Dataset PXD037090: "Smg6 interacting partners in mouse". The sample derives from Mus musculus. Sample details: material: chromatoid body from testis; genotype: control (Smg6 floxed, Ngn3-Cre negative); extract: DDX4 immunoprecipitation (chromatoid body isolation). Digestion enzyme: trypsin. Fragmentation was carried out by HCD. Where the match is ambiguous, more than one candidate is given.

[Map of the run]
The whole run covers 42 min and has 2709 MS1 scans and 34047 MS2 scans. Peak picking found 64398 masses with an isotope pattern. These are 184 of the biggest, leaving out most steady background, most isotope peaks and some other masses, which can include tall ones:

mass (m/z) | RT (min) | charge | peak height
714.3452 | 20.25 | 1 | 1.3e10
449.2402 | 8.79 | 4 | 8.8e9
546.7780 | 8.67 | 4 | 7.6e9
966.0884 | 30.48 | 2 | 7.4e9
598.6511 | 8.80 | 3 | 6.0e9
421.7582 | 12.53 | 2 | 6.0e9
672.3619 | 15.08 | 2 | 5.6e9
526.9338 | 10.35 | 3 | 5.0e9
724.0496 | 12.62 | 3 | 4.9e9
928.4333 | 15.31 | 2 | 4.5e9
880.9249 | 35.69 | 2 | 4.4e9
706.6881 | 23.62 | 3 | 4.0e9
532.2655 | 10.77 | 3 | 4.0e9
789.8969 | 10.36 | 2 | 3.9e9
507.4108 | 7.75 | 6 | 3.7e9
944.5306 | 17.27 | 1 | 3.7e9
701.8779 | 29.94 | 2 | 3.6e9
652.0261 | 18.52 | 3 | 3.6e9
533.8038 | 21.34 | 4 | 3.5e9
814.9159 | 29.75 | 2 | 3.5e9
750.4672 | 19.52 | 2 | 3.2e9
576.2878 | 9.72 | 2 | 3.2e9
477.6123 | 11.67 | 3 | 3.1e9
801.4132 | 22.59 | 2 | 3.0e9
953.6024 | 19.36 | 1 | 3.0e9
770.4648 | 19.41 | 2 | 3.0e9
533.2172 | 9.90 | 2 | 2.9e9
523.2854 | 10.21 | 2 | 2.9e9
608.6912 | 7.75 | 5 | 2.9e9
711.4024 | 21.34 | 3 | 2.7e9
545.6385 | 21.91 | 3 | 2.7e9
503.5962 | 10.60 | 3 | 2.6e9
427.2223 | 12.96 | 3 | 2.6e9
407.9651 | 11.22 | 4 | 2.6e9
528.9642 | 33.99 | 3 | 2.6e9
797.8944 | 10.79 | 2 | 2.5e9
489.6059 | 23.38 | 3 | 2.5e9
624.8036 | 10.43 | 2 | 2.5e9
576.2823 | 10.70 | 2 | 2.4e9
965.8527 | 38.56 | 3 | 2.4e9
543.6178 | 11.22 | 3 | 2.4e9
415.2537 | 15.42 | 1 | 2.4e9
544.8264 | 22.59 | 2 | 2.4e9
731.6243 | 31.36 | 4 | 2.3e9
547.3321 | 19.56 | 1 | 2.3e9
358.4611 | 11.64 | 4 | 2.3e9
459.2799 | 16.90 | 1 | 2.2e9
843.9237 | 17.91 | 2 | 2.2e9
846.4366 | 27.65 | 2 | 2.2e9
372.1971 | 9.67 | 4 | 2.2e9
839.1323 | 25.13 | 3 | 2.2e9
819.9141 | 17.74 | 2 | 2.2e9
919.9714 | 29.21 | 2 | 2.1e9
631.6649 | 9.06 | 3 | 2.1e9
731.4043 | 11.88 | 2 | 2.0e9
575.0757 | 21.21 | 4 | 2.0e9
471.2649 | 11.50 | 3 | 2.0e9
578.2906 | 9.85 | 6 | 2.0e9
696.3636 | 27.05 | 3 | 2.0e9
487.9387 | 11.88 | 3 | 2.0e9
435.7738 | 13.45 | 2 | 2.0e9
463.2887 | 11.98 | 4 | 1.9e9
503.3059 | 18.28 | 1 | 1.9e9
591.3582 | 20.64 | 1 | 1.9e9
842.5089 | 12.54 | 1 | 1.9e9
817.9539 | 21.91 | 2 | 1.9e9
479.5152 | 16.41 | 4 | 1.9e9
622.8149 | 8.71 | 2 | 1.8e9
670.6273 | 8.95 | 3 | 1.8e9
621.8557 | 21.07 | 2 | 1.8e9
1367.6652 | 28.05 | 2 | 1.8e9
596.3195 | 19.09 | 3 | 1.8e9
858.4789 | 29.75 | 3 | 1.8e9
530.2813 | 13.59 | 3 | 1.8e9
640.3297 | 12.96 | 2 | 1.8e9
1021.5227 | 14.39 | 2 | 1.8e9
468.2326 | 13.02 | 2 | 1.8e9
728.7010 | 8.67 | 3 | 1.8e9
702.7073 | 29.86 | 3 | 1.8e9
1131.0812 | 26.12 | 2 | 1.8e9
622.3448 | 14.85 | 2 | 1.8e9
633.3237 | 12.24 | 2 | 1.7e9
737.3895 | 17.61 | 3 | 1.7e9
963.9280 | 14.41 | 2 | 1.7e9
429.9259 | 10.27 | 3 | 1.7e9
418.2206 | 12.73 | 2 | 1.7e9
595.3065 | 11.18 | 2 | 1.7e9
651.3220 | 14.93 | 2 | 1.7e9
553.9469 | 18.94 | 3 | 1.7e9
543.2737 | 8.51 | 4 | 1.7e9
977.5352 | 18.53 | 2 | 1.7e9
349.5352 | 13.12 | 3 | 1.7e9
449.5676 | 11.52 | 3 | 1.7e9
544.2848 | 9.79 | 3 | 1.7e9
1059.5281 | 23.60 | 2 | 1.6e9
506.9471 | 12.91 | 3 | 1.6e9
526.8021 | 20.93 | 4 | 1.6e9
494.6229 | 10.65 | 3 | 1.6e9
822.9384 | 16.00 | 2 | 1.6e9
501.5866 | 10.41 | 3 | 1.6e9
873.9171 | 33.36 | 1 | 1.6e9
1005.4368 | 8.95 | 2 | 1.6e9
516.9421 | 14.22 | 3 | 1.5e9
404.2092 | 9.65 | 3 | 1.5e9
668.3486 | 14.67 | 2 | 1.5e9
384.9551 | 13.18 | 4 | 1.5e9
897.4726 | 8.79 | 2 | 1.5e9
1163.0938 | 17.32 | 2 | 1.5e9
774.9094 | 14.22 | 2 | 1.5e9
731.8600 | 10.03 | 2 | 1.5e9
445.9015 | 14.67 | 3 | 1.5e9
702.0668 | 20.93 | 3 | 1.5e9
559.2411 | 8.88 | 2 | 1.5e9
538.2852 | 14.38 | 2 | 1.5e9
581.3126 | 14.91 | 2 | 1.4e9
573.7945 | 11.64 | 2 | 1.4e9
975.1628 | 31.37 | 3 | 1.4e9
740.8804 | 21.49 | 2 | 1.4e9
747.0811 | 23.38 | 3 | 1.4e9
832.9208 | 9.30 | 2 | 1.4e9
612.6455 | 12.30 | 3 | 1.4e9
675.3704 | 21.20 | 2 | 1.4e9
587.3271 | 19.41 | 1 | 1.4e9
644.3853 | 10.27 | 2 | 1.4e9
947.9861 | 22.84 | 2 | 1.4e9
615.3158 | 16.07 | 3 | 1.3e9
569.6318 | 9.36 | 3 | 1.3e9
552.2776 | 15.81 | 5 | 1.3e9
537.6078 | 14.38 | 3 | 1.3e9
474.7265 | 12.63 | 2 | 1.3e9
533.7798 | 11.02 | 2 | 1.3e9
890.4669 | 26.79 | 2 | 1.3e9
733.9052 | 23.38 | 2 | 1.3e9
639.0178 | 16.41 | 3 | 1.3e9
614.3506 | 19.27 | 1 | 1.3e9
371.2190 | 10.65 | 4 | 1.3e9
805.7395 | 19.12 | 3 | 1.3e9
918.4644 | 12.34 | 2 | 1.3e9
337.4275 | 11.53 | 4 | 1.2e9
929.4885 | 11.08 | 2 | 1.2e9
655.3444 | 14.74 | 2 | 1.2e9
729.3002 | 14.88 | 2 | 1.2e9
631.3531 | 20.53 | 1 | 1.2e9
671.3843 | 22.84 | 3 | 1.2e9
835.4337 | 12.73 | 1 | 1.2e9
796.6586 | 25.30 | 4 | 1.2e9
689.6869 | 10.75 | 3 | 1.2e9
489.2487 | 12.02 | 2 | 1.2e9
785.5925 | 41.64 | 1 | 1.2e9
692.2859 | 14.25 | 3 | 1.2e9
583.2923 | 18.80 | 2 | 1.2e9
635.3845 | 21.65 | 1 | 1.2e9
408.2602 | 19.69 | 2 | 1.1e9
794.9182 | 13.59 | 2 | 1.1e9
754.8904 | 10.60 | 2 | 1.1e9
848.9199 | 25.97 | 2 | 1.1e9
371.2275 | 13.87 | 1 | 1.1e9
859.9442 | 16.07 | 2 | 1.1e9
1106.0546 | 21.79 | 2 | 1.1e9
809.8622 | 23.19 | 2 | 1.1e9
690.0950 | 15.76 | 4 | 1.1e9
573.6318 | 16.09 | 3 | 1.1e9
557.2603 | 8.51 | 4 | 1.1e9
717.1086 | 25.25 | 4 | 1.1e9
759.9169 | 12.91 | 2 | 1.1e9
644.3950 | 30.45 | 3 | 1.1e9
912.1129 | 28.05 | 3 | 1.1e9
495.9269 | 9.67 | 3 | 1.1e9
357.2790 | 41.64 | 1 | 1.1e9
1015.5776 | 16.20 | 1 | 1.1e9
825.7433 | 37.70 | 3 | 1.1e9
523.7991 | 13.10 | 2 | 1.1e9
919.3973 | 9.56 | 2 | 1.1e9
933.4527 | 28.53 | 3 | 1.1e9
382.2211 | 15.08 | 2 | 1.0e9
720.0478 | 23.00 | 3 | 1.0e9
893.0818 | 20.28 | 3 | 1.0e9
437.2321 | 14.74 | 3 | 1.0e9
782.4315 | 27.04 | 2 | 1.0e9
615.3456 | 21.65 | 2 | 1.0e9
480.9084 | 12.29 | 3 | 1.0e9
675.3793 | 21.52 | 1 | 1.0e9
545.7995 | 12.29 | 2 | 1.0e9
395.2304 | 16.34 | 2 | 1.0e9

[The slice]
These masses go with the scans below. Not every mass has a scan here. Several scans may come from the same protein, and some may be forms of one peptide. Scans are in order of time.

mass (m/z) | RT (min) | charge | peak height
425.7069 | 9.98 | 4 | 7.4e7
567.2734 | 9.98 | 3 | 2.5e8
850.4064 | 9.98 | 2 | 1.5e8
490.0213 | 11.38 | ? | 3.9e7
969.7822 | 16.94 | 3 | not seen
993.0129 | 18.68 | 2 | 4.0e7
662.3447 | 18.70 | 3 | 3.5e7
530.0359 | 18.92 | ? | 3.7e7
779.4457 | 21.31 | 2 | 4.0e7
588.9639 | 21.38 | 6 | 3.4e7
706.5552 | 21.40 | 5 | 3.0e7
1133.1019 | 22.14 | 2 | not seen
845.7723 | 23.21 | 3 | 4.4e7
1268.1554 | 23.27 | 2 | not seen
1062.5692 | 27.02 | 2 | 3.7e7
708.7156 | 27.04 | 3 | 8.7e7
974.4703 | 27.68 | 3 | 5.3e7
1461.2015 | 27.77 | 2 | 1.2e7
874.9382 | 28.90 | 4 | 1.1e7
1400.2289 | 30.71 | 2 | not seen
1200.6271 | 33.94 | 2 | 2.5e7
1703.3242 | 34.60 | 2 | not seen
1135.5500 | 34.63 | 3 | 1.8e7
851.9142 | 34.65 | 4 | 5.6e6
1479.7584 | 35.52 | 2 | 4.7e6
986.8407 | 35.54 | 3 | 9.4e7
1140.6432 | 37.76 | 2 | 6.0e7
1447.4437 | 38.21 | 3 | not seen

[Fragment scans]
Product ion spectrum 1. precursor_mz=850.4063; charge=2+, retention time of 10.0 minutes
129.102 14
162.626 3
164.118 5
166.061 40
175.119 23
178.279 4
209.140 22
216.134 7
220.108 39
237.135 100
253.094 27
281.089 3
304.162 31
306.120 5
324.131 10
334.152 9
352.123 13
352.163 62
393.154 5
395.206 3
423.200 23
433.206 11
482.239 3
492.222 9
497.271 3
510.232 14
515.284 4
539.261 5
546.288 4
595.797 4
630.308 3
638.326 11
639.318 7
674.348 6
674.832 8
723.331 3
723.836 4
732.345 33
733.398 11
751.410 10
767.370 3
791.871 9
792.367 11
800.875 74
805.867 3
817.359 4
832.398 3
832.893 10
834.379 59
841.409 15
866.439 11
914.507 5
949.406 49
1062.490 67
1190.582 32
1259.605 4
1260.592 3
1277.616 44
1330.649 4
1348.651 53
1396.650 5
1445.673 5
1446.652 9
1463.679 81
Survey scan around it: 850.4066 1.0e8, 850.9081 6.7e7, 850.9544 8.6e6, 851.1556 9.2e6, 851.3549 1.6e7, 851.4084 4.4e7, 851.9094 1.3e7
Assignment: VHDASKLDC[Carbamidomethyl]QLEER, near certain, 99%
From: T-complex protein 11 (Tcp11, Q01755)
Fragment assignments:
- 175.119: y1
- 304.162: y2
- 433.206: y3
- 546.288: y4
- 674.348: y5
- 834.379: y6
- 949.406: y7
- 1062.490: y8
- 1190.582: y9
- 595.797: y9^2
- 1277.616: y10
- 639.318: y10^2
- 1348.651: y11
- 674.832: y11^2
- 1463.679: y12
- 732.345: y12^2
- 800.875: y13^2
- 237.135: b2
- 352.163: b3
- 423.200: b4
- 510.232: b5
- 638.326: b6
- 751.410: b7
- 866.439: b8
- 1396.650: b12
- 817.359: y6-NH3
- 1259.605: y10-H2O
- 1260.592: y10-NH3
- 630.308: y10-H2O^2
- 1330.649: y11-H2O
- 1445.673: y12-H2O
- 1446.652: y12-NH3
- 723.836: y12-NH3^2
- 791.871: y13-H2O^2
- 792.367: y13-NH3^2
- 334.152: b3-H2O
- 492.222: b5-H2O
- 733.398: b7-H2O
- 209.140: a2
- 395.206: a4
- 482.239: a5
- 841.409: precursor-H2O^2
- 216.134: int(SK)
- 253.094: int(HD)
- 324.131: int(HDA)

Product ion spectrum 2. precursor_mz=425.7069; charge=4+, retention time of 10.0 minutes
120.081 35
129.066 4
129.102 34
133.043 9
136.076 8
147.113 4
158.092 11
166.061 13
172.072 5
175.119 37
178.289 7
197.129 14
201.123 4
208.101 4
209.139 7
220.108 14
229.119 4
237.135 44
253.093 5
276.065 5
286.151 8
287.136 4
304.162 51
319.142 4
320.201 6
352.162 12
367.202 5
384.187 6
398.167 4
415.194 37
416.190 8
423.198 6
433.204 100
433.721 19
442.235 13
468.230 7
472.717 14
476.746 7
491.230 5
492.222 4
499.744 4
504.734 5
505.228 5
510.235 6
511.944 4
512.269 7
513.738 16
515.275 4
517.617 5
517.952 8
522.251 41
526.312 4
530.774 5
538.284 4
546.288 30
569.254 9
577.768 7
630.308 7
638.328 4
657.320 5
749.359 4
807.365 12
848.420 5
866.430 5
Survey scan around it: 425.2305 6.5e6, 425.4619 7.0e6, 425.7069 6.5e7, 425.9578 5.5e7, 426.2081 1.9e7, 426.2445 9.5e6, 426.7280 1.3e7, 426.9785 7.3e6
Same neutral mass as scan 1, at another charge and at about the same time. The peaks in common include that scan's b4, b5, b6, b8, y1, y2, y3 and y4.
Assignment: VHDASKLDC[Carbamidomethyl]QLEER, near certain, 99%
From: T-complex protein 11 (Tcp11, Q01755)
Fragment assignments:
- 175.119: y1
- 304.162: y2
- 433.204: y3
- 546.288: y4
- 237.135: b2
- 352.162: b3
- 423.198: b4
- 510.235: b5
- 638.328: b6
- 866.430: b8
- 433.721: b8^2
- 513.738: b9^2
- 577.768: b10^2
- 158.092: y1-NH3
- 286.151: y2-H2O
- 287.136: y2-NH3
- 415.194: y3-H2O
- 208.101: y3-H2O^2
- 657.320: y5-NH3
- 630.308: y10-H2O^2
- 492.222: b5-H2O
- 367.202: b7-H2O^2
- 848.420: b8-H2O
- 504.734: b9-H2O^2
- 505.228: b9-NH3^2
- 569.254: b10-NH3^2
- 209.139: a2
- 201.123: int(LD-CO)
- 229.119: int(LD)
- 253.093: int(HD)
- 276.065: int(DC[Carbamidomethyl])
- 133.043: Imm-C(cam)

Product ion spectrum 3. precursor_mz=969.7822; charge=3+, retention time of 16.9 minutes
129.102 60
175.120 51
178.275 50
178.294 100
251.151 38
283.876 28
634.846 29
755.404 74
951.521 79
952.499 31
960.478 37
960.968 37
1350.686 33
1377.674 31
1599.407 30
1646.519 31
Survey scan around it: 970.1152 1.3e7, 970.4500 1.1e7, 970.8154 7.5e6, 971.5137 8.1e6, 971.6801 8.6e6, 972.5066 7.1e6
Assignment: KVHGYMPGDQVWQFC[Carbamidomethyl]NASQELEGAR, toss-up, 60%
From: Zinc finger protein 142 (Znf142, G5E869), if the peptide is right
Fragment assignments:
- 175.120: y1
- 960.478: y9

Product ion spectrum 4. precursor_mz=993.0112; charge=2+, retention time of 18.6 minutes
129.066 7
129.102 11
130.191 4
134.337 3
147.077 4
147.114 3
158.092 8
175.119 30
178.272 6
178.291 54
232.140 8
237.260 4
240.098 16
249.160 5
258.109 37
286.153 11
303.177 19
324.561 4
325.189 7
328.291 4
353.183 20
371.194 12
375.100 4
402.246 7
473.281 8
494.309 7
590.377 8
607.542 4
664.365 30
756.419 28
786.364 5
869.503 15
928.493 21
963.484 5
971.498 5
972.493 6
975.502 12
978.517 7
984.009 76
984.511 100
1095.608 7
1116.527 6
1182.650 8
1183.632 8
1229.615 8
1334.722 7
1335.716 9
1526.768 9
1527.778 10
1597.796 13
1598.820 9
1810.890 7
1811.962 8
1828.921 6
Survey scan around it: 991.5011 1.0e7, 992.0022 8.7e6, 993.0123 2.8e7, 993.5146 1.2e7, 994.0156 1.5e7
Assignment: EQIASEQSSRLPWAVAGR, near certain, 99%
From: Saccharopine dehydrogenase-like oxidoreductase (Sccpdh, Q8R127)
Fragment assignments:
- 175.119: y1
- 232.140: y2
- 303.177: y3
- 402.246: y4
- 473.281: y5
- 756.419: y7
- 869.503: y8
- 664.365: y12^2
- 928.493: y17^2
- 258.109: b2
- 371.194: b3
- 786.364: b7
- 1116.527: b10
- 1229.615: b11
- 158.092: y1-NH3
- 286.153: y3-NH3
- 1095.608: y10-NH3
- 1182.650: y11-NH3
- 1526.768: y14-NH3
- 1597.796: y15-NH3
- 240.098: b2-H2O
- 353.183: b3-H2O
- 984.009: precursor-H2O^2
- 984.511: precursor-NH3^2
- 129.066: int(AG)
- 1527.778: y14-NH3 13C

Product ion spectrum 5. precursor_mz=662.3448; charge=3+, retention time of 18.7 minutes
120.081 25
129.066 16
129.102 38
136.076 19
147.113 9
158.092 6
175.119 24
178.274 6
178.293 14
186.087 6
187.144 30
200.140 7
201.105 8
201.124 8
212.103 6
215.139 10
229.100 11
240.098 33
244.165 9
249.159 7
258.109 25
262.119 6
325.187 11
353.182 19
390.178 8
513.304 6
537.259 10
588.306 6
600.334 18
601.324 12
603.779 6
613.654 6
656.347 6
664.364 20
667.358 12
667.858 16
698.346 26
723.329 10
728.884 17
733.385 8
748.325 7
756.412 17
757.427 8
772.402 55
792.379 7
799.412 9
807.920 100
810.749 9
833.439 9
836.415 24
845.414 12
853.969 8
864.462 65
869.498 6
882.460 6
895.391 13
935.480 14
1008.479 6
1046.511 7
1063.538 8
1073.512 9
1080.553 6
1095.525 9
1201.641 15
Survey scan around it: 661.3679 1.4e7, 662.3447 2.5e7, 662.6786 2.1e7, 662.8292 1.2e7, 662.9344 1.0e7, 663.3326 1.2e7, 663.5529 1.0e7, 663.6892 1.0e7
Same neutral mass as scan 4, in a different charge state and at about the same time. Shared peaks include that scan's b2, y1, y7, y8 and y12^2.
Assignment: EQIASEQSSRLPWAVAGR, near certain, 99%
From: Saccharopine dehydrogenase-like oxidoreductase (Sccpdh, Q8R127)
Fragment assignments:
- 175.119: y1
- 756.412: y7
- 869.498: y8
- 513.304: y9^2
- 600.334: y11^2
- 664.364: y12^2
- 728.884: y13^2
- 772.402: y14^2
- 807.920: y15^2
- 864.462: y16^2
- 258.109: b2
- 158.092: y1-NH3
- 799.412: y15-NH3^2
- 240.098: b2-H2O
- 353.182: b3-H2O
- 129.066: int(AG)

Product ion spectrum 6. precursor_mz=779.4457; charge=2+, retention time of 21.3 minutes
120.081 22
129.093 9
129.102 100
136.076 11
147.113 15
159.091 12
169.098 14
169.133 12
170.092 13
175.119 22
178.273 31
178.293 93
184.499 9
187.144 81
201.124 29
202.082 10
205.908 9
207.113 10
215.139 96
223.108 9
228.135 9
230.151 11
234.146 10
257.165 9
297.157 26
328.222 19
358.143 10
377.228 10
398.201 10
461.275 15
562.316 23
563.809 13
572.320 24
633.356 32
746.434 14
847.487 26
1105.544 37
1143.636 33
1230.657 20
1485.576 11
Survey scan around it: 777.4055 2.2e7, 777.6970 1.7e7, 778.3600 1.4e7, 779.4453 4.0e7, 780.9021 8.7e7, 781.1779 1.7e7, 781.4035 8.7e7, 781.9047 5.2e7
Assignment: TLISPAQTLATKGGSL, near certain, 99%
From: T-complex protein 11 (Tcp11, Q01755)
Fragment assignments:
- 461.275: y5
- 562.316: y6
- 633.356: y7
- 746.434: y8
- 847.487: y9
- 1143.636: y12
- 572.320: y12^2
- 1230.657: y13
- 215.139: b2
- 328.222: b3
- 201.124: y2-H2O
- 563.809: y12-NH3^2
- 187.144: a2
- 169.098: int(PA)
- 202.082: int(GGS)
- 230.151: int(TK)
- 297.157: int(PAQ)
- 398.201: int(PAQT)

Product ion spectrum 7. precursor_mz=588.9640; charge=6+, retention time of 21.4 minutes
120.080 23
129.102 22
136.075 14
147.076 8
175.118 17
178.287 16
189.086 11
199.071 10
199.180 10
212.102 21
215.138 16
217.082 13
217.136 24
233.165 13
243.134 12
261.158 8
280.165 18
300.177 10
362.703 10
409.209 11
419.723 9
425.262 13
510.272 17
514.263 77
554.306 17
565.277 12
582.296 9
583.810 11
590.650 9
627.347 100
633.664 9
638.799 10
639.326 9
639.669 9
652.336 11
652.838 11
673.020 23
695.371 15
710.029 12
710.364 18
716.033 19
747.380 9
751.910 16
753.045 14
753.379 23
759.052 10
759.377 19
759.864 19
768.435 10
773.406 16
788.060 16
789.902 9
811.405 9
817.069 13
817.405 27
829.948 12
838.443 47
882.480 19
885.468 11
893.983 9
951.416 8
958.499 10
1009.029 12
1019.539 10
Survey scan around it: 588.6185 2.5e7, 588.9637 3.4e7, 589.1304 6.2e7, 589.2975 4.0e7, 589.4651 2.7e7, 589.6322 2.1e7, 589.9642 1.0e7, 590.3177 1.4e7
Assignment: IREDLPNLESSEETEQINKHFHNTLEHLR, near certain, 99%
From: Vacuolar protein sorting-associated protein 35 (Vps35, Q9EQH3)
Fragment assignments:
- 175.118: y1
- 425.262: y3
- 554.306: y4
- 768.435: y6
- 882.480: y7
- 1019.539: y8
- 510.272: y8^2
- 583.810: y9^2
- 652.336: y10^2
- 773.406: y12^2
- 829.948: y13^2
- 893.983: y14^2
- 958.499: y15^2
- 1009.029: y16^2
- 673.020: y16^3
- 716.033: y17^3
- 759.052: y18^3
- 788.060: y19^3
- 817.069: y20^3
- 514.263: b4
- 627.347: b5
- 362.703: b6^2
- 838.443: b7
- 419.723: b7^2
- 885.468: y14-NH3^2
- 189.086: int(ES-CO)
- 199.071: int(ES-H2O)
- 212.102: int(PN)
- 215.138: int(TL)
- 217.082: int(ES)
- 243.134: int(LE)
- 120.080: Imm-F
- 652.838: y10^2 13C
- 817.405: y20^3 13C

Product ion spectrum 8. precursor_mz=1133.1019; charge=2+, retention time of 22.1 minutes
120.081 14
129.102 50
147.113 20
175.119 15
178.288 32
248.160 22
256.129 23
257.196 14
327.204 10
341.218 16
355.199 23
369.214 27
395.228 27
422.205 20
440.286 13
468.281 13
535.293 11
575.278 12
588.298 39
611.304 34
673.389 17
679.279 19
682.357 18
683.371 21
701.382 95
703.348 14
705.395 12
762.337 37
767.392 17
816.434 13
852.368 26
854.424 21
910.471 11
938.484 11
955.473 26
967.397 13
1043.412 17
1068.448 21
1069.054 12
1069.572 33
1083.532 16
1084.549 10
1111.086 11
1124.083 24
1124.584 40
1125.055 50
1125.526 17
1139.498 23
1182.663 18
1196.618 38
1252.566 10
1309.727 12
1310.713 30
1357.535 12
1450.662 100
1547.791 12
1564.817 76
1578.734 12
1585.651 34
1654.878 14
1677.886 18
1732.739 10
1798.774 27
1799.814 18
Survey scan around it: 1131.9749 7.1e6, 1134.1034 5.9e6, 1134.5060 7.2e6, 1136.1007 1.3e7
Assignment: KKESDLPSAILQTSGVSEFTK, near certain, 99%
From: Cell division cycle 5-like protein (Cdc5l, Q6A068)
Fragment assignments:
- 147.113: y1
- 248.160: y2
- 395.228: y3
- 611.304: y5
- 767.392: y7
- 854.424: y8
- 955.473: y9
- 1083.532: y10
- 1196.618: y11
- 1564.817: y15
- 1677.886: y16
- 1069.054: y20^2
- 257.196: b2
- 588.298: b5
- 701.382: b6
- 535.293: b10^2
- 1182.663: b11
- 1310.713: b12
- 1654.878: b16
- 129.102: y1-H2O
- 682.357: y13-NH3^2
- 1547.791: y15-NH3
- 369.214: b3-NH3
- 683.371: b6-H2O
- 938.484: b9-H2O
- 673.389: a6
- 1124.083: precursor-H2O^2
- 1124.584: precursor-NH3^2
- 256.129: int(PSA)
- 120.081: Imm-F
Looks chimeric with: RPEEQC[Carbamidomethyl]QDNAELDFISGMK [z=2] - y4 422.205, y8 910.471, b8 1043.412, b11 1357.535, b13 1585.651

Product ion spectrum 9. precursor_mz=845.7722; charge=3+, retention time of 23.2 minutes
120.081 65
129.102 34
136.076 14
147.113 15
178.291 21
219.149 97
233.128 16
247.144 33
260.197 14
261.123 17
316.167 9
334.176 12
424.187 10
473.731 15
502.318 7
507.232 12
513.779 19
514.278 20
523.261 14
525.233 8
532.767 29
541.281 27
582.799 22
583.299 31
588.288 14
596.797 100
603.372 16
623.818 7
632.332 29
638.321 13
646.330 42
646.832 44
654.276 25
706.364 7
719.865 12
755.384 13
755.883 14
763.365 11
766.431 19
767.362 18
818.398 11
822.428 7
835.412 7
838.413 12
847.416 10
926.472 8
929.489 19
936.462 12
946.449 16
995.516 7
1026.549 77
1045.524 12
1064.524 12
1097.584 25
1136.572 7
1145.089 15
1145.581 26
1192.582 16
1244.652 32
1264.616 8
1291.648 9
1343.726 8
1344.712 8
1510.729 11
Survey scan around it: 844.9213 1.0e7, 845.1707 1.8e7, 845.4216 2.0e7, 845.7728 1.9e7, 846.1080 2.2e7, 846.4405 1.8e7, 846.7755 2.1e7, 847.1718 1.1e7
Assignment: FVSLTHHNQQVFAPYYTEILK, near certain, 99%
From: T-complex protein 11 (Tcp11, Q01755)
Fragment assignments:
- 147.113: y1
- 260.197: y2
- 502.318: y4
- 603.372: y5
- 766.431: y6
- 929.489: y7
- 1026.549: y8
- 513.779: y8^2
- 1097.584: y9
- 1244.652: y10
- 1343.726: y11
- 1145.089: y19^2
- 247.144: b2
- 334.176: b3
- 822.428: b7
- 936.462: b8
- 1064.524: b9
- 532.767: b9^2
- 1192.582: b10
- 596.797: b10^2
- 1291.648: b11
- 646.330: b11^2
- 719.865: b12^2
- 755.384: b13^2
- 129.102: y1-H2O
- 1136.572: y19-NH3^2
- 316.167: b3-H2O
- 588.288: b10-NH3^2
- 219.149: a2
- 233.128: int(PY-CO)
- 261.123: int(PY)
- 424.187: int(PYY)
- 525.233: int(PYYT)
- 654.276: int(PYYTE)
- 767.362: int(PYYTEI)
- 120.081: Imm-F
- 136.076: Imm-Y
- 514.278: y8^2 13C
- 646.832: b11^2 13C
- 755.883: b13^2 13C
- 1145.581: y19^2 13C

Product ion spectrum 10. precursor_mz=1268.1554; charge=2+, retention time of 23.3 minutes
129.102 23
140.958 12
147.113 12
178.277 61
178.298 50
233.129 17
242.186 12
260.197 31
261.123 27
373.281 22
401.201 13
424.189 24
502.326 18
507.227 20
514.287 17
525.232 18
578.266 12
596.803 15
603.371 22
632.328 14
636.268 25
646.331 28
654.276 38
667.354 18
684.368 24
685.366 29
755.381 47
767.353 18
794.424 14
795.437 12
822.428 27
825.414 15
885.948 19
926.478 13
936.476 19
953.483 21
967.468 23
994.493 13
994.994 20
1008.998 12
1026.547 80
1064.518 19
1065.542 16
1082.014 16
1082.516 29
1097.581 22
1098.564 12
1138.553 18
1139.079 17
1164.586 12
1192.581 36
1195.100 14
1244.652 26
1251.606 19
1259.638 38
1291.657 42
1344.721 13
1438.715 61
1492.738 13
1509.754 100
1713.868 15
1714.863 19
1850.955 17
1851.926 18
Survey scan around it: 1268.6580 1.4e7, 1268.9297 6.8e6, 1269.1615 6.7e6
The same neutral mass as scan 9, in a different charge state and at about the same time. Recurring here: scan 9's b13^2, y1, y2, y4, y5, y8, y9 and y10.
Assignment: FVSLTHHNQQVFAPYYTEILK, near certain, 99%
From: T-complex protein 11 (Tcp11, Q01755)
Fragment assignments:
- 147.113: y1
- 260.197: y2
- 373.281: y3
- 502.326: y4
- 603.371: y5
- 1026.547: y8
- 1097.581: y9
- 1244.652: y10
- 1713.868: y14
- 1850.955: y15
- 994.493: y16^2
- 685.366: b6
- 822.428: b7
- 936.476: b8
- 1064.518: b9
- 1192.581: b10
- 596.803: b10^2
- 1291.657: b11
- 646.331: b11^2
- 1438.715: b12
- 1509.754: b13
- 755.381: b13^2
- 1082.014: b18^2
- 1138.553: b19^2
- 1195.100: b20^2
- 129.102: y1-H2O
- 242.186: y2-H2O
- 667.354: b6-H2O
- 1492.738: b13-NH3
- 1008.998: b17-NH3^2
- 794.424: a7
- 1164.586: a10
- 1259.638: precursor-NH3^2
- 233.129: int(PY-CO)
- 261.123: int(PY)
- 424.189: int(PYY)
- 525.232: int(PYYT)
- 654.276: int(PYYTE)
- 994.994: y16^2 13C
- 1082.516: b18^2 13C
- 1714.863: y14 13C

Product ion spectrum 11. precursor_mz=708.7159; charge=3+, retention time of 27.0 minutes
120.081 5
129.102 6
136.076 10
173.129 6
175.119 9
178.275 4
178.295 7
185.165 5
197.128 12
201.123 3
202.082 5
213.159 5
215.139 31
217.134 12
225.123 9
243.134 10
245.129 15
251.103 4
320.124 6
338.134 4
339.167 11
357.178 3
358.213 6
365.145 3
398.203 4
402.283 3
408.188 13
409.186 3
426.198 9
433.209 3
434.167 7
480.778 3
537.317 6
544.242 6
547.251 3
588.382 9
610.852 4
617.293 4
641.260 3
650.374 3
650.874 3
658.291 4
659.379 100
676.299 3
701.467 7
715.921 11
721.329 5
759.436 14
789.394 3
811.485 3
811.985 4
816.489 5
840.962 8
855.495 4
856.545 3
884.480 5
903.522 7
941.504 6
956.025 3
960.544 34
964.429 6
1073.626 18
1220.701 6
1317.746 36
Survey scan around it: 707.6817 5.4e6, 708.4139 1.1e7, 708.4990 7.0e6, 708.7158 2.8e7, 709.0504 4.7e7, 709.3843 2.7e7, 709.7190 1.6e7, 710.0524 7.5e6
Assignment: ELNSYSIPFLGSDISVVKR, near certain, 99%
From: Saccharopine dehydrogenase-like oxidoreductase (Sccpdh, Q8R127)
Fragment assignments:
- 175.119: y1
- 402.283: y3
- 588.382: y5
- 701.467: y6
- 816.489: y7
- 903.522: y8
- 960.544: y9
- 480.778: y9^2
- 1073.626: y10
- 537.317: y10^2
- 1220.701: y11
- 610.852: y11^2
- 1317.746: y12
- 659.379: y12^2
- 715.921: y13^2
- 759.436: y14^2
- 840.962: y15^2
- 884.480: y16^2
- 941.504: y17^2
- 243.134: b2
- 357.178: b3
- 650.374: y12-H2O^2
- 650.874: y12-NH3^2
- 225.123: b2-H2O
- 339.167: b3-H2O
- 426.198: b4-H2O
- 676.299: b6-H2O
- 215.139: a2
- 173.129: int(SI-CO)
- 201.123: int(SI)
- 202.082: int(NS)
- 217.134: int(PF-CO)
- 245.129: int(PF)
- 251.103: int(SY)
- 320.124: int(SYS-H2O)
- 338.134: int(SYS)
- 358.213: int(IPF)
- 365.145: int(NSY)
- 617.293: int(PFLGSD)
- 120.081: Imm-F
- 136.076: Imm-Y

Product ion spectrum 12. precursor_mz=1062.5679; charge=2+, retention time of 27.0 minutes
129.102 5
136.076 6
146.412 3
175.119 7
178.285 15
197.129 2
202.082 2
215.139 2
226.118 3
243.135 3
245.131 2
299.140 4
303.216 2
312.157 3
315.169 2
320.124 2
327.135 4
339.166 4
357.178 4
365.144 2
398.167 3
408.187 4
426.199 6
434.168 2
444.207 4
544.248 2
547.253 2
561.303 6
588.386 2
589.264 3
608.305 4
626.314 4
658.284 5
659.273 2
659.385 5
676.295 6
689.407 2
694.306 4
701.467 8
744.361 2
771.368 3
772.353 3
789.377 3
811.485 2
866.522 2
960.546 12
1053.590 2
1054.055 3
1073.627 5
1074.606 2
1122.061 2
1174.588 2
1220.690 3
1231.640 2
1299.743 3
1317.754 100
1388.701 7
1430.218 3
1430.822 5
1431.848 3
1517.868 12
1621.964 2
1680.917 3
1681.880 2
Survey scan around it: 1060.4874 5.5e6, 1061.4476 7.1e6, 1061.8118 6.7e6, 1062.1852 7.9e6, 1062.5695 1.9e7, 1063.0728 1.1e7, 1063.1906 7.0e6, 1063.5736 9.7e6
Same neutral mass as scan 11, at another charge and at about the same time. Shared peaks include scan 11's y1, y5, y6, y9, y10, y11, y12 and y12^2.
Assignment: ELNSYSIPFLGSDISVVKR, near certain, 99%
From: Saccharopine dehydrogenase-like oxidoreductase (Sccpdh, Q8R127)
Fragment assignments:
- 175.119: y1
- 303.216: y2
- 588.386: y5
- 701.467: y6
- 960.546: y9
- 1073.627: y10
- 1220.690: y11
- 1317.754: y12
- 659.385: y12^2
- 1430.822: y13
- 1517.868: y14
- 1680.917: y15
- 243.135: b2
- 357.178: b3
- 444.207: b4
- 694.306: b6
- 1299.743: y12-H2O
- 339.166: b3-H2O
- 426.199: b4-H2O
- 589.264: b5-H2O
- 676.295: b6-H2O
- 789.377: b7-H2O
- 215.139: a2
- 1054.055: precursor-NH3^2
- 202.082: int(NS)
- 245.131: int(PF)
- 315.169: int(LNS)
- 365.144: int(NSY)
- 136.076: Imm-Y

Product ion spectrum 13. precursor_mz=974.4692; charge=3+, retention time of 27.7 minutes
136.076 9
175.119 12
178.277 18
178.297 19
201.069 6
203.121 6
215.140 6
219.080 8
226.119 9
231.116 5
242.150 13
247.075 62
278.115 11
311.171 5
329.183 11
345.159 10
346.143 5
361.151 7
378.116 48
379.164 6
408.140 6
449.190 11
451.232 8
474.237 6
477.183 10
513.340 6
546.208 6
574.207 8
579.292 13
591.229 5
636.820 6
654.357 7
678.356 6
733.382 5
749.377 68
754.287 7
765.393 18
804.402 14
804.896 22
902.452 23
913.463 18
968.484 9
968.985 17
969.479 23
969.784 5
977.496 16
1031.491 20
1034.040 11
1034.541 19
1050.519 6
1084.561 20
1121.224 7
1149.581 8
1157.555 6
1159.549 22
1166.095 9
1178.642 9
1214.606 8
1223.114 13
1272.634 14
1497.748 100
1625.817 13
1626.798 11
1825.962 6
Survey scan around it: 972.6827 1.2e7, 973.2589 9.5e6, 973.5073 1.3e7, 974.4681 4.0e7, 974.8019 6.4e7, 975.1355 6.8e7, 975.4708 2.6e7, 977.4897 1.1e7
Assignment: MDMVNYTIQSLQPQLQEHSVQFER, near certain, 99%
From: T-complex protein 11 (Tcp11, Q01755)
Fragment assignments:
- 175.119: y1
- 451.232: y3
- 226.119: y3^2
- 579.292: y4
- 678.356: y5
- 765.393: y6
- 902.452: y7
- 1031.491: y8
- 1159.549: y9
- 1272.634: y10
- 636.820: y10^2
- 1497.748: y12
- 749.377: y12^2
- 1625.817: y13
- 913.463: y15^2
- 977.496: y16^2
- 1034.040: y17^2
- 1084.561: y18^2
- 1166.095: y19^2
- 1223.114: y20^2
- 247.075: b2
- 378.116: b3
- 477.183: b4
- 591.229: b5
- 754.287: b6
- 804.402: y13-H2O^2
- 804.896: y13-NH3^2
- 968.985: y16-NH3^2
- 1214.606: y20-NH3^2
- 574.207: b5-NH3
- 219.080: a2
- 449.190: a4
- 203.121: int(MV-CO)
- 215.140: int(TI)
- 231.116: int(MV)
- 242.150: int(IQ)
- 278.115: int(NY)
- 311.171: int(IQS-H2O)
- 329.183: int(IQS)
- 345.159: int(MVN)
- 346.143: int(DMV)
- 361.151: int(NYT-H2O)
- 379.164: int(NYT)
- 136.076: Imm-Y
- 969.479: y16-NH3^2 13C
- 1034.541: y17^2 13C

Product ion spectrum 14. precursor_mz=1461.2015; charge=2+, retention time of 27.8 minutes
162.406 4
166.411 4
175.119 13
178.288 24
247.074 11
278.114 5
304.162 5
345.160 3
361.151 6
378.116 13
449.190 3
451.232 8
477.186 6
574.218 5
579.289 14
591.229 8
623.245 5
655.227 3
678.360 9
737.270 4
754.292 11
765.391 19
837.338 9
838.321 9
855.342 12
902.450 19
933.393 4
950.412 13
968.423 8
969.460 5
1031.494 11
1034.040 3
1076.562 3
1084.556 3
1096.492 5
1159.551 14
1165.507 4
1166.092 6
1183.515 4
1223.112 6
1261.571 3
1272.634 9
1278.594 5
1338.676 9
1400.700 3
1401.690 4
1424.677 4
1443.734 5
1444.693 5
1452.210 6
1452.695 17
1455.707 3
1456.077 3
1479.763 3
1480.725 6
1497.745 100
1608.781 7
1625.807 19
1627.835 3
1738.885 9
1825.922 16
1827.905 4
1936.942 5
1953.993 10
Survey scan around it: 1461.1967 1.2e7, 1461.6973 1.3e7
The same neutral mass as scan 13, in a different charge state and at about the same time. Shared peaks include scan 13's y9, y10, y12, y13, y17^2, y18^2, y19^2 and y20^2.
Assignment: MDMVNYTIQSLQPQLQEHSVQFER, near certain, 99%
From: T-complex protein 11 (Tcp11, Q01755)
Fragment assignments:
- 175.119: y1
- 304.162: y2
- 451.232: y3
- 579.289: y4
- 678.360: y5
- 765.391: y6
- 902.450: y7
- 1031.494: y8
- 1159.551: y9
- 1272.634: y10
- 1400.700: y11
- 1497.745: y12
- 1625.807: y13
- 1738.885: y14
- 1825.922: y15
- 1953.993: y16
- 1034.040: y17^2
- 1084.556: y18^2
- 1166.092: y19^2
- 1223.112: y20^2
- 247.074: b2
- 378.116: b3
- 477.186: b4
- 591.229: b5
- 754.292: b6
- 855.342: b7
- 968.423: b8
- 1096.492: b9
- 1183.515: b10
- 1480.725: y12-NH3
- 1608.781: y13-NH3
- 1936.942: y16-NH3
- 737.270: b6-NH3
- 837.338: b7-H2O
- 838.321: b7-NH3
- 950.412: b8-H2O
- 1165.507: b10-H2O
- 1278.594: b11-H2O
- 449.190: a4
- 1452.210: precursor-H2O^2
- 1452.695: precursor-NH3^2
- 278.114: int(NY)
- 345.160: int(MVN)

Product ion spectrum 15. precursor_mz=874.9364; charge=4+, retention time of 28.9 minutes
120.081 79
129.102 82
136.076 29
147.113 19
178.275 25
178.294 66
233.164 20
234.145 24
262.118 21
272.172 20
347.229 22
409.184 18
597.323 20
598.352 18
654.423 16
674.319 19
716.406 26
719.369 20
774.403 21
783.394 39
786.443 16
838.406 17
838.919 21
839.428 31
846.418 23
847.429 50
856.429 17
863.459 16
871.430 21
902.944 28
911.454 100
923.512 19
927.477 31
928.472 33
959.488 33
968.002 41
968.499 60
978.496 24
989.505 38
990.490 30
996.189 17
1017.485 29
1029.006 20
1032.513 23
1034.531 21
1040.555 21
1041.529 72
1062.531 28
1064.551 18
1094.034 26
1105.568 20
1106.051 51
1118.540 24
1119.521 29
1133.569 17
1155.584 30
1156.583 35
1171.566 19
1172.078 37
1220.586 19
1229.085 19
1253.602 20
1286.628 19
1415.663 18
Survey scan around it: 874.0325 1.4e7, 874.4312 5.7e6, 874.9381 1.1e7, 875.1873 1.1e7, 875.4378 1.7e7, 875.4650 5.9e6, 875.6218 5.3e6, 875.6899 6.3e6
Assignment: LKNEIEEALDMEFLQQQADRGDLNVSYLSK, near certain, 99%
From: T-complex protein 11 (Tcp11, Q01755)
Fragment assignments:
- 147.113: y1
- 234.145: y2
- 347.229: y3
- 597.323: y5
- 923.512: y8
- 719.369: y13^2
- 783.394: y14^2
- 847.429: y15^2
- 911.454: y16^2
- 968.002: y17^2
- 1041.529: y18^2
- 1106.051: y19^2
- 1171.566: y20^2
- 1229.085: y21^2
- 598.352: b5
- 856.429: b7
- 927.477: b8
- 1040.555: b9
- 1155.584: b10
- 1286.628: b11
- 1415.663: b12
- 838.406: b14^2
- 129.102: y1-H2O
- 774.403: y14-H2O^2
- 838.919: y15-NH3^2
- 902.944: y16-NH3^2
- 959.488: y17-NH3^2
- 1032.513: y18-H2O^2
- 1220.586: y21-NH3^2
- 839.428: b7-NH3
- 120.081: Imm-F
- 136.076: Imm-Y
- 968.499: y17^2 13C
- 1156.583: b10 13C
- 1172.078: y20^2 13C

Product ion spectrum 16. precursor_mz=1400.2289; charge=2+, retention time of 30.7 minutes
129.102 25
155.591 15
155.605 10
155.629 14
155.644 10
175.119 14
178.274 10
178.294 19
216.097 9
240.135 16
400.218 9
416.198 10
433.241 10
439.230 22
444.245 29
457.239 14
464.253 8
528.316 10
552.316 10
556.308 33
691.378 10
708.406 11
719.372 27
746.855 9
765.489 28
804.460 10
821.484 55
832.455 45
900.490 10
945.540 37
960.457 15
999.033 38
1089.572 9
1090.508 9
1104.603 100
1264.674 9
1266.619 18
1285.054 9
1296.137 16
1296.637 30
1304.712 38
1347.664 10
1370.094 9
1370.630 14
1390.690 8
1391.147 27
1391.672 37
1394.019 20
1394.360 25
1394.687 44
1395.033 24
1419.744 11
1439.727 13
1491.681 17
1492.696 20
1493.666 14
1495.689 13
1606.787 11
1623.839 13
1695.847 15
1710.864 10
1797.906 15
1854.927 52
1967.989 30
Assignment: AAEKGVYIIGSSGFDSIPADLGVLYTR, near certain, 99%
From: Saccharopine dehydrogenase-like oxidoreductase (Sccpdh, Q8R127)
Fragment assignments:
- 175.119: y1
- 439.230: y3
- 552.316: y4
- 708.406: y6
- 821.484: y7
- 1104.603: y10
- 1304.712: y12
- 1419.744: y13
- 1623.839: y15
- 1710.864: y16
- 1797.906: y17
- 1854.927: y18
- 1967.989: y19
- 1264.674: y24^2
- 400.218: b4
- 457.239: b5
- 556.308: b6
- 719.372: b7
- 832.455: b8
- 945.540: b9
- 1695.847: b17
- 691.378: y6-NH3
- 804.460: y7-NH3
- 1606.787: y15-NH3
- 528.316: a6
- 433.241: int(GVYI)

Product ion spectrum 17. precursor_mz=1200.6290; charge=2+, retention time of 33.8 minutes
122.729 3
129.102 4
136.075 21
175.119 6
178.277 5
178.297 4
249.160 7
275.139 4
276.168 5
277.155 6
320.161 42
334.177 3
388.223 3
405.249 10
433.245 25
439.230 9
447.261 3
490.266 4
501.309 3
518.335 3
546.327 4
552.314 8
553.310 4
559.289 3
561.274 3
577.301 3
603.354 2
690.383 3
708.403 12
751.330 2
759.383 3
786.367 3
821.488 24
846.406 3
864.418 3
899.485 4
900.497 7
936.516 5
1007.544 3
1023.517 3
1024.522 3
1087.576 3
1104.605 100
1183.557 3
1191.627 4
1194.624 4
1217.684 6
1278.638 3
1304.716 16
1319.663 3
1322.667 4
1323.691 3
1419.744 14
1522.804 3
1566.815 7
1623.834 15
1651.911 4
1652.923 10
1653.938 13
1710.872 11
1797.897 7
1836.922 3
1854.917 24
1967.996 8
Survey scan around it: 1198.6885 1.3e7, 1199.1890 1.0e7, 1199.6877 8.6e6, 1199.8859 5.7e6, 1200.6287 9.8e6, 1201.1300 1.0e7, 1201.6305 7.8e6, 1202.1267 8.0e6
Relative to scan 16, the neutral mass is about 399.20 Da lighter. Shared peaks include scan 16's y10, y12, y13, y15, y16, y17, y18 and y19. Shifted by that mass: scan 16's b8 to 433.245 (b4 here), b9 to 546.327 (b5 here).
Assignment: GVYIIGSSGFDSIPADLGVLYTR, near certain, 99%
From: Saccharopine dehydrogenase-like oxidoreductase (Sccpdh, Q8R127)
Fragment assignments:
- 175.119: y1
- 276.168: y2
- 439.230: y3
- 552.314: y4
- 708.403: y6
- 821.488: y7
- 936.516: y8
- 1007.544: y9
- 1104.605: y10
- 1217.684: y11
- 1304.716: y12
- 1419.744: y13
- 1566.815: y14
- 1623.834: y15
- 1710.872: y16
- 1797.897: y17
- 1854.917: y18
- 1967.996: y19
- 320.161: b3
- 433.245: b4
- 546.327: b5
- 603.354: b6
- 690.383: b7
- 1183.557: b12
- 1087.576: y10-NH3
- 1836.922: y18-H2O
- 1278.638: b13-H2O
- 129.102: a2
- 405.249: a4
- 518.335: a5
- 1191.627: precursor-H2O^2
- 249.160: int(YI-CO)
- 277.155: int(YI)
- 447.261: int(YIIG)
- 136.075: Imm-Y

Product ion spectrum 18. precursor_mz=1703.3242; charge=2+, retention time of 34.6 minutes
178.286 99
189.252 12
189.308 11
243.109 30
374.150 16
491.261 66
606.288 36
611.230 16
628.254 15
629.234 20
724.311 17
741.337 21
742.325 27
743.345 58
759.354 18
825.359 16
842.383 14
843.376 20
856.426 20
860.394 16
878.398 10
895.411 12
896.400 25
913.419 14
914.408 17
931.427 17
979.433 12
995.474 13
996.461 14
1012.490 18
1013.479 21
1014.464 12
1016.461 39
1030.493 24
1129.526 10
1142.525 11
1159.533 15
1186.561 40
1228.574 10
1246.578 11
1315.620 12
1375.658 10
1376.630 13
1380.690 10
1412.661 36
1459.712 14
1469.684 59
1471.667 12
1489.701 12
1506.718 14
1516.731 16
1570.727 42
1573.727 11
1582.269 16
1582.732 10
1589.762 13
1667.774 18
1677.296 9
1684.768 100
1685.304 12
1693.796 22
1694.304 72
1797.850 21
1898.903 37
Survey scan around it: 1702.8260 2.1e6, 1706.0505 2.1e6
Assignment: NQMNGTLTAVESFLTINTGPEGLC[Carbamidomethyl]IHDGTWK isolated at M+1, near certain, 99%
From: Saccharopine dehydrogenase-like oxidoreductase (Sccpdh, Q8R127)
Fragment assignments:
- 491.261: y4
- 606.288: y5
- 743.345: y6
- 856.426: y7
- 1016.461: y8
- 1129.526: y9
- 1186.561: y10
- 1315.620: y11
- 1412.661: y12
- 1469.684: y13
- 1570.727: y14
- 1684.768: y15
- 1797.850: y16
- 1898.903: y17
- 243.109: b2
- 374.150: b3
- 759.354: b7
- 860.394: b8
- 931.427: b9
- 1030.493: b10
- 1159.533: b11
- 1246.578: b12
- 1506.718: b14
- 628.254: b6-H2O
- 629.234: b6-NH3
- 741.337: b7-H2O
- 742.325: b7-NH3
- 842.383: b8-H2O
- 843.376: b8-NH3
- 913.419: b9-H2O
- 914.408: b9-NH3
- 1012.490: b10-H2O
- 1013.479: b10-NH3
- 1142.525: b11-NH3
- 1228.574: b12-H2O
- 1376.630: b13-NH3
- 1489.701: b14-NH3
- 1589.762: b15-H2O
- 1693.796: precursor-H2O^2
- 1694.304: precursor-NH3^2

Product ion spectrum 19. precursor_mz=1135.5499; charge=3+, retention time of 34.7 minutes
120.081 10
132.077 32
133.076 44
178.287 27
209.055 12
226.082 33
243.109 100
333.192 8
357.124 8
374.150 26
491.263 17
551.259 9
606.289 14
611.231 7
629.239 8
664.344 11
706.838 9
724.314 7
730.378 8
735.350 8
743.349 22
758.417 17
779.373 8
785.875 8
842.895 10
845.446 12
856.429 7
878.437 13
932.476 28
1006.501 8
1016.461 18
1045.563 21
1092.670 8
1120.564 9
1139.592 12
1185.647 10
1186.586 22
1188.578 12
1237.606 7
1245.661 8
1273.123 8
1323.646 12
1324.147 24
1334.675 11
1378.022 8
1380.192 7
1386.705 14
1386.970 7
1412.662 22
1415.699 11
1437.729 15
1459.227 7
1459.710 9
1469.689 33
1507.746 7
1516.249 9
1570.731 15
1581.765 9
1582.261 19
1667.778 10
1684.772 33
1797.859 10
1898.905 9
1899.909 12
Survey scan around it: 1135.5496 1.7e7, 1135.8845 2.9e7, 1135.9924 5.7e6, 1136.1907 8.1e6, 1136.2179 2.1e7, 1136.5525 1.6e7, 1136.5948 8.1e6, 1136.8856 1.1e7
Assignment: NQMNGTLTAVESFLTINTGPEGLC[Carbamidomethyl]IHDGTWK, near certain, 99%
From: Saccharopine dehydrogenase-like oxidoreductase (Sccpdh, Q8R127)
Fragment assignments:
- 333.192: y2
- 491.263: y4
- 606.289: y5
- 743.349: y6
- 856.429: y7
- 1016.461: y8
- 1412.662: y12
- 706.838: y12^2
- 1469.689: y13
- 735.350: y13^2
- 1570.731: y14
- 785.875: y14^2
- 1684.772: y15
- 842.895: y15^2
- 1797.859: y16
- 1898.905: y17
- 1006.501: y18^2
- 1237.606: y22^2
- 1273.123: y23^2
- 1323.646: y24^2
- 1380.192: y25^2
- 1459.227: y27^2
- 1516.249: y28^2
- 1581.765: y29^2
- 243.109: b2
- 374.150: b3
- 1507.746: y28-NH3^2
- 226.082: b2-NH3
- 357.124: b3-NH3
- 629.239: b6-NH3
- 120.081: Imm-F
- 1324.147: y24^2 13C
- 1582.261: y29^2 13C
- 1899.909: y17 13C

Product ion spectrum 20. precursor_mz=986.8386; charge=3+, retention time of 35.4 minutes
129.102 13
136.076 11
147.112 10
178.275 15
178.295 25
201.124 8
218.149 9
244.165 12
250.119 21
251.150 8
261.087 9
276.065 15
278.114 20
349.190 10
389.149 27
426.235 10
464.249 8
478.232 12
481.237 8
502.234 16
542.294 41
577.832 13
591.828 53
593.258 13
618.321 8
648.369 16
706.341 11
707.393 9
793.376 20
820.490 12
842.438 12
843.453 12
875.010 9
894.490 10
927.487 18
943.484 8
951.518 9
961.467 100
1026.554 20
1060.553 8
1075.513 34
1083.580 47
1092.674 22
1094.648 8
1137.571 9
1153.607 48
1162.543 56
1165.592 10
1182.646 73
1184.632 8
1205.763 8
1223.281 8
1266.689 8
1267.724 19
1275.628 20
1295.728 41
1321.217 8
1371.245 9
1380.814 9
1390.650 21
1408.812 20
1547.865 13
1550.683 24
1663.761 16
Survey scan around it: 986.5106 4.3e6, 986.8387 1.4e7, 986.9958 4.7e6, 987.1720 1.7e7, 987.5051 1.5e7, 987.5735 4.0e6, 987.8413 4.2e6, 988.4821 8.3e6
Assignment: LGRPSLSSEVGVIIC[Carbamidomethyl]DISNPASLDEMAK, near certain, 99%
From: Saccharopine dehydrogenase-like oxidoreductase (Sccpdh, Q8R127)
Fragment assignments:
- 147.112: y1
- 218.149: y2
- 349.190: y3
- 478.232: y4
- 593.258: y5
- 706.341: y6
- 793.376: y7
- 961.467: y9
- 481.237: y9^2
- 1075.513: y10
- 1162.543: y11
- 1275.628: y12
- 1390.650: y13
- 1550.683: y14
- 1663.761: y15
- 927.487: b9
- 464.249: b9^2
- 1026.554: b10
- 1083.580: b11
- 542.294: b11^2
- 1182.646: b12
- 591.828: b12^2
- 1295.728: b13
- 648.369: b13^2
- 1408.812: b14
- 842.438: b16^2
- 129.102: y1-H2O
- 201.124: y2-NH3
- 1380.814: a14
- 276.065: int(C[Carbamidomethyl]D)
- 389.149: int(IC[Carbamidomethyl]D)
- 502.234: int(IIC[Carbamidomethyl]D)

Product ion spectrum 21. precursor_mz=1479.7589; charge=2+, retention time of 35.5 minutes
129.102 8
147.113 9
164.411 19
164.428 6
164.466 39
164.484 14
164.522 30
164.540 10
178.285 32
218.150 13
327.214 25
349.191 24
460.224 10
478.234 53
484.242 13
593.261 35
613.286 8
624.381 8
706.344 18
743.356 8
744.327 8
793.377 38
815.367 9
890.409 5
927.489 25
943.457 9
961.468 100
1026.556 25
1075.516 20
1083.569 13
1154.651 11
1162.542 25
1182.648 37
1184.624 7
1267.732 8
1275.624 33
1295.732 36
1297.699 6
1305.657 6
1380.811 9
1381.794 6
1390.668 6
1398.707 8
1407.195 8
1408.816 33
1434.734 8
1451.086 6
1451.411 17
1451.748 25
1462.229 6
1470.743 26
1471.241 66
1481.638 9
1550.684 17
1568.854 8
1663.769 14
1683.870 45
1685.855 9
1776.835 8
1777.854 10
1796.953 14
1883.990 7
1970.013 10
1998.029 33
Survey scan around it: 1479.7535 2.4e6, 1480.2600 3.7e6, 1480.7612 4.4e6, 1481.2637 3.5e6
The same neutral mass as scan 20, at another charge and at about the same time. Recurring here: scan 20's y6, y7, y9, y10, y11, y12, y14 and y15.
Assignment: LGRPSLSSEVGVIIC[Carbamidomethyl]DISNPASLDEMAK, very likely, 90%
From: Saccharopine dehydrogenase-like oxidoreductase (Sccpdh, Q8R127)
Fragment assignments:
- 147.113: y1
- 218.150: y2
- 349.191: y3
- 478.234: y4
- 593.261: y5
- 706.344: y6
- 793.377: y7
- 961.468: y9
- 1075.516: y10
- 1162.542: y11
- 1275.624: y12
- 1550.684: y14
- 1663.769: y15
- 327.214: b3
- 624.381: b6
- 927.489: b9
- 1026.556: b10
- 1083.569: b11
- 1182.648: b12
- 1295.732: b13
- 1408.816: b14
- 1568.854: b15
- 1683.870: b16
- 1796.953: b17
- 1883.990: b18
- 1998.029: b19
- 1305.657: b25^2
- 129.102: y1-H2O
- 460.224: y4-H2O
- 943.457: y9-H2O
- 1154.651: a12
- 1267.732: a13
- 1470.743: precursor-H2O^2
- 1471.241: precursor-NH3^2
- 484.242: int(PASLD)
- 613.286: int(PASLDE)

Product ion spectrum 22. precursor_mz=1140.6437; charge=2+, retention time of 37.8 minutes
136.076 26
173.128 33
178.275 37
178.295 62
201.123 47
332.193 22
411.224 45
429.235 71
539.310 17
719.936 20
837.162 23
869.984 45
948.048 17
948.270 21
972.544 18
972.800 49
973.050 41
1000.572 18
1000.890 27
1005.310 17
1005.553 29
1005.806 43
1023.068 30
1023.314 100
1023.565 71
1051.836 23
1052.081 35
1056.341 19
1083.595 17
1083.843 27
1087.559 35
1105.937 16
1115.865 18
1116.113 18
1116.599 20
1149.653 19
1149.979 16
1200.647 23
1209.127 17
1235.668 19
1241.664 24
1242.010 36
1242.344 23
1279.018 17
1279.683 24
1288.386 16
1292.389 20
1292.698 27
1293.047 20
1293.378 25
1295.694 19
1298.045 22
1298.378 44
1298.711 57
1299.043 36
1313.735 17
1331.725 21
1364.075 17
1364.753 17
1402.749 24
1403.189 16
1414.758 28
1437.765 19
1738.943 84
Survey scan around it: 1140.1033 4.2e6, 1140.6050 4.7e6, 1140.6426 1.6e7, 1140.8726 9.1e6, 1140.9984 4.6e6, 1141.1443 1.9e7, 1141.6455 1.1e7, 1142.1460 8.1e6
Assignment: SLLDLPGGLTLIEAELAELGQK, very likely, 90%
From: T-complex protein 11 (Tcp11, Q01755)
Fragment assignments:
- 332.193: y3
- 1087.559: y10
- 1200.647: y11
- 1313.735: y12
- 1738.943: y17
- 869.984: y17^2
- 201.123: b2
- 429.235: b4
- 411.224: b4-H2O
- 173.128: a2

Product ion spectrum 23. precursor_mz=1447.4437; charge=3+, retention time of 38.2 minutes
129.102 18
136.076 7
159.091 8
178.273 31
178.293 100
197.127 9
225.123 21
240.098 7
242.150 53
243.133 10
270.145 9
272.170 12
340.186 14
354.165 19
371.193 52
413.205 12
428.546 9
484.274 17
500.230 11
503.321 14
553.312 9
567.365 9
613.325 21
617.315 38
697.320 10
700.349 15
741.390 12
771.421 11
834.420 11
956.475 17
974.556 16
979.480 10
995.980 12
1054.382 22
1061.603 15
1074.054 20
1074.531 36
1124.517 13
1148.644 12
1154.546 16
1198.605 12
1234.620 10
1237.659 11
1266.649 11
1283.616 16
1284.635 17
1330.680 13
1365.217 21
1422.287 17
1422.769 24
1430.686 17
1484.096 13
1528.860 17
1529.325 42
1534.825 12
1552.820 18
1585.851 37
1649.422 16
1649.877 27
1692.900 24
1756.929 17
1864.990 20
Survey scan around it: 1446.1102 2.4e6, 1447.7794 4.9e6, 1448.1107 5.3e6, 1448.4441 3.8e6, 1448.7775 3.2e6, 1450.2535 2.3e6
Assignment: LQELESQQSQLTILASVLLVASSFSDSGLFSSPQFVDKLK, very likely, 90%
From: T-complex protein 11 (Tcp11, Q01755)
Fragment assignments:
- 503.321: y4
- 974.556: y8
- 1061.603: y9
- 1148.644: y10
- 1552.820: y14
- 834.420: y15^2
- 1074.054: y20^2
- 1365.217: y26^2
- 1528.860: y29^2
- 1649.422: y31^2
- 1692.900: y32^2
- 1756.929: y33^2
- 242.150: b2
- 371.193: b3
- 484.274: b4
- 613.325: b5
- 700.349: b6
- 956.475: b8
- 1284.635: b11
- 129.102: y1-H2O
- 1534.825: y14-H2O
- 1649.877: y15-H2O
- 225.123: b2-NH3
- 354.165: b3-NH3
- 1154.546: b10-NH3
- 1266.649: b11-H2O
- 243.133: int(EL)

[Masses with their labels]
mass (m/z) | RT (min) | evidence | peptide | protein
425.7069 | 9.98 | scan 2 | VHDASKLDC[Carbamidomethyl]QLEER | Tcp11
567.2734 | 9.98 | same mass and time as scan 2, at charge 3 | VHDASKLDC[Carbamidomethyl]QLEER | Tcp11
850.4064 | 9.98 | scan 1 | VHDASKLDC[Carbamidomethyl]QLEER | Tcp11
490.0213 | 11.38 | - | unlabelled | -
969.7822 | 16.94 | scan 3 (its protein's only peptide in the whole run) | KVHGYMPGDQVWQFC[Carbamidomethyl]NASQELEGAR (uncertain) | Znf142, if the peptide is right (rests on one peptide)
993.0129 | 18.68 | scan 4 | EQIASEQSSRLPWAVAGR | Sccpdh
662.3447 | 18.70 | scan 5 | EQIASEQSSRLPWAVAGR | Sccpdh
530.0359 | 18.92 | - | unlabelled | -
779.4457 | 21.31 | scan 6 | TLISPAQTLATKGGSL | Tcp11
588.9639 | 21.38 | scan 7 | IREDLPNLESSEETEQINKHFHNTLEHLR | Vps35
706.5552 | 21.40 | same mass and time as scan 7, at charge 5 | IREDLPNLESSEETEQINKHFHNTLEHLR | Vps35
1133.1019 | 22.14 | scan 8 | KKESDLPSAILQTSGVSEFTK | Cdc5l
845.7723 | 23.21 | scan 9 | FVSLTHHNQQVFAPYYTEILK | Tcp11
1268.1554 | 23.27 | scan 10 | FVSLTHHNQQVFAPYYTEILK | Tcp11
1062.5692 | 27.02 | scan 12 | ELNSYSIPFLGSDISVVKR | Sccpdh
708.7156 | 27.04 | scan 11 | ELNSYSIPFLGSDISVVKR | Sccpdh
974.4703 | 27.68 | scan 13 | MDMVNYTIQSLQPQLQEHSVQFER | Tcp11
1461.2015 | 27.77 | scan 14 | MDMVNYTIQSLQPQLQEHSVQFER | Tcp11
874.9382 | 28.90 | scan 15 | LKNEIEEALDMEFLQQQADRGDLNVSYLSK | Tcp11
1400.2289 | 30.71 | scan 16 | AAEKGVYIIGSSGFDSIPADLGVLYTR | Sccpdh
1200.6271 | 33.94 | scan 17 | GVYIIGSSGFDSIPADLGVLYTR | Sccpdh
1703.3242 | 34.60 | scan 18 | NQMNGTLTAVESFLTINTGPEGLC[Carbamidomethyl]IHDGTWK isolated at M+1 | Sccpdh
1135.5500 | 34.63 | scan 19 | NQMNGTLTAVESFLTINTGPEGLC[Carbamidomethyl]IHDGTWK | Sccpdh
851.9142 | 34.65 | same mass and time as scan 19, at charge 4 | NQMNGTLTAVESFLTINTGPEGLC[Carbamidomethyl]IHDGTWK | Sccpdh
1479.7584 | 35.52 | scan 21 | LGRPSLSSEVGVIIC[Carbamidomethyl]DISNPASLDEMAK | Sccpdh
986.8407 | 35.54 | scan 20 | LGRPSLSSEVGVIIC[Carbamidomethyl]DISNPASLDEMAK | Sccpdh
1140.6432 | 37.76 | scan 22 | SLLDLPGGLTLIEAELAELGQK | Tcp11
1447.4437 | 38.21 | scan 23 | LQELESQQSQLTILASVLLVASSFSDSGLFSSPQFVDKLK | Tcp11

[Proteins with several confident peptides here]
- Scans 1, 2, 6, 9, 10, 13, 14, 15, 22 and 23: 7 peptides of T-complex protein 11 (Tcp11, Q01755). These scans cover residues 124-137, 196-225, 268-291, 383-422 and 508-566 of its 566 residues.
- Scans 4, 5, 11, 12, 16, 17, 18, 19, 20 and 21: 6 peptides of Saccharopine dehydrogenase-like oxidoreductase (Sccpdh, Q8R127). These scans cover residues 30-47, 63-90, 141-198 and 240-258 of its 429 residues.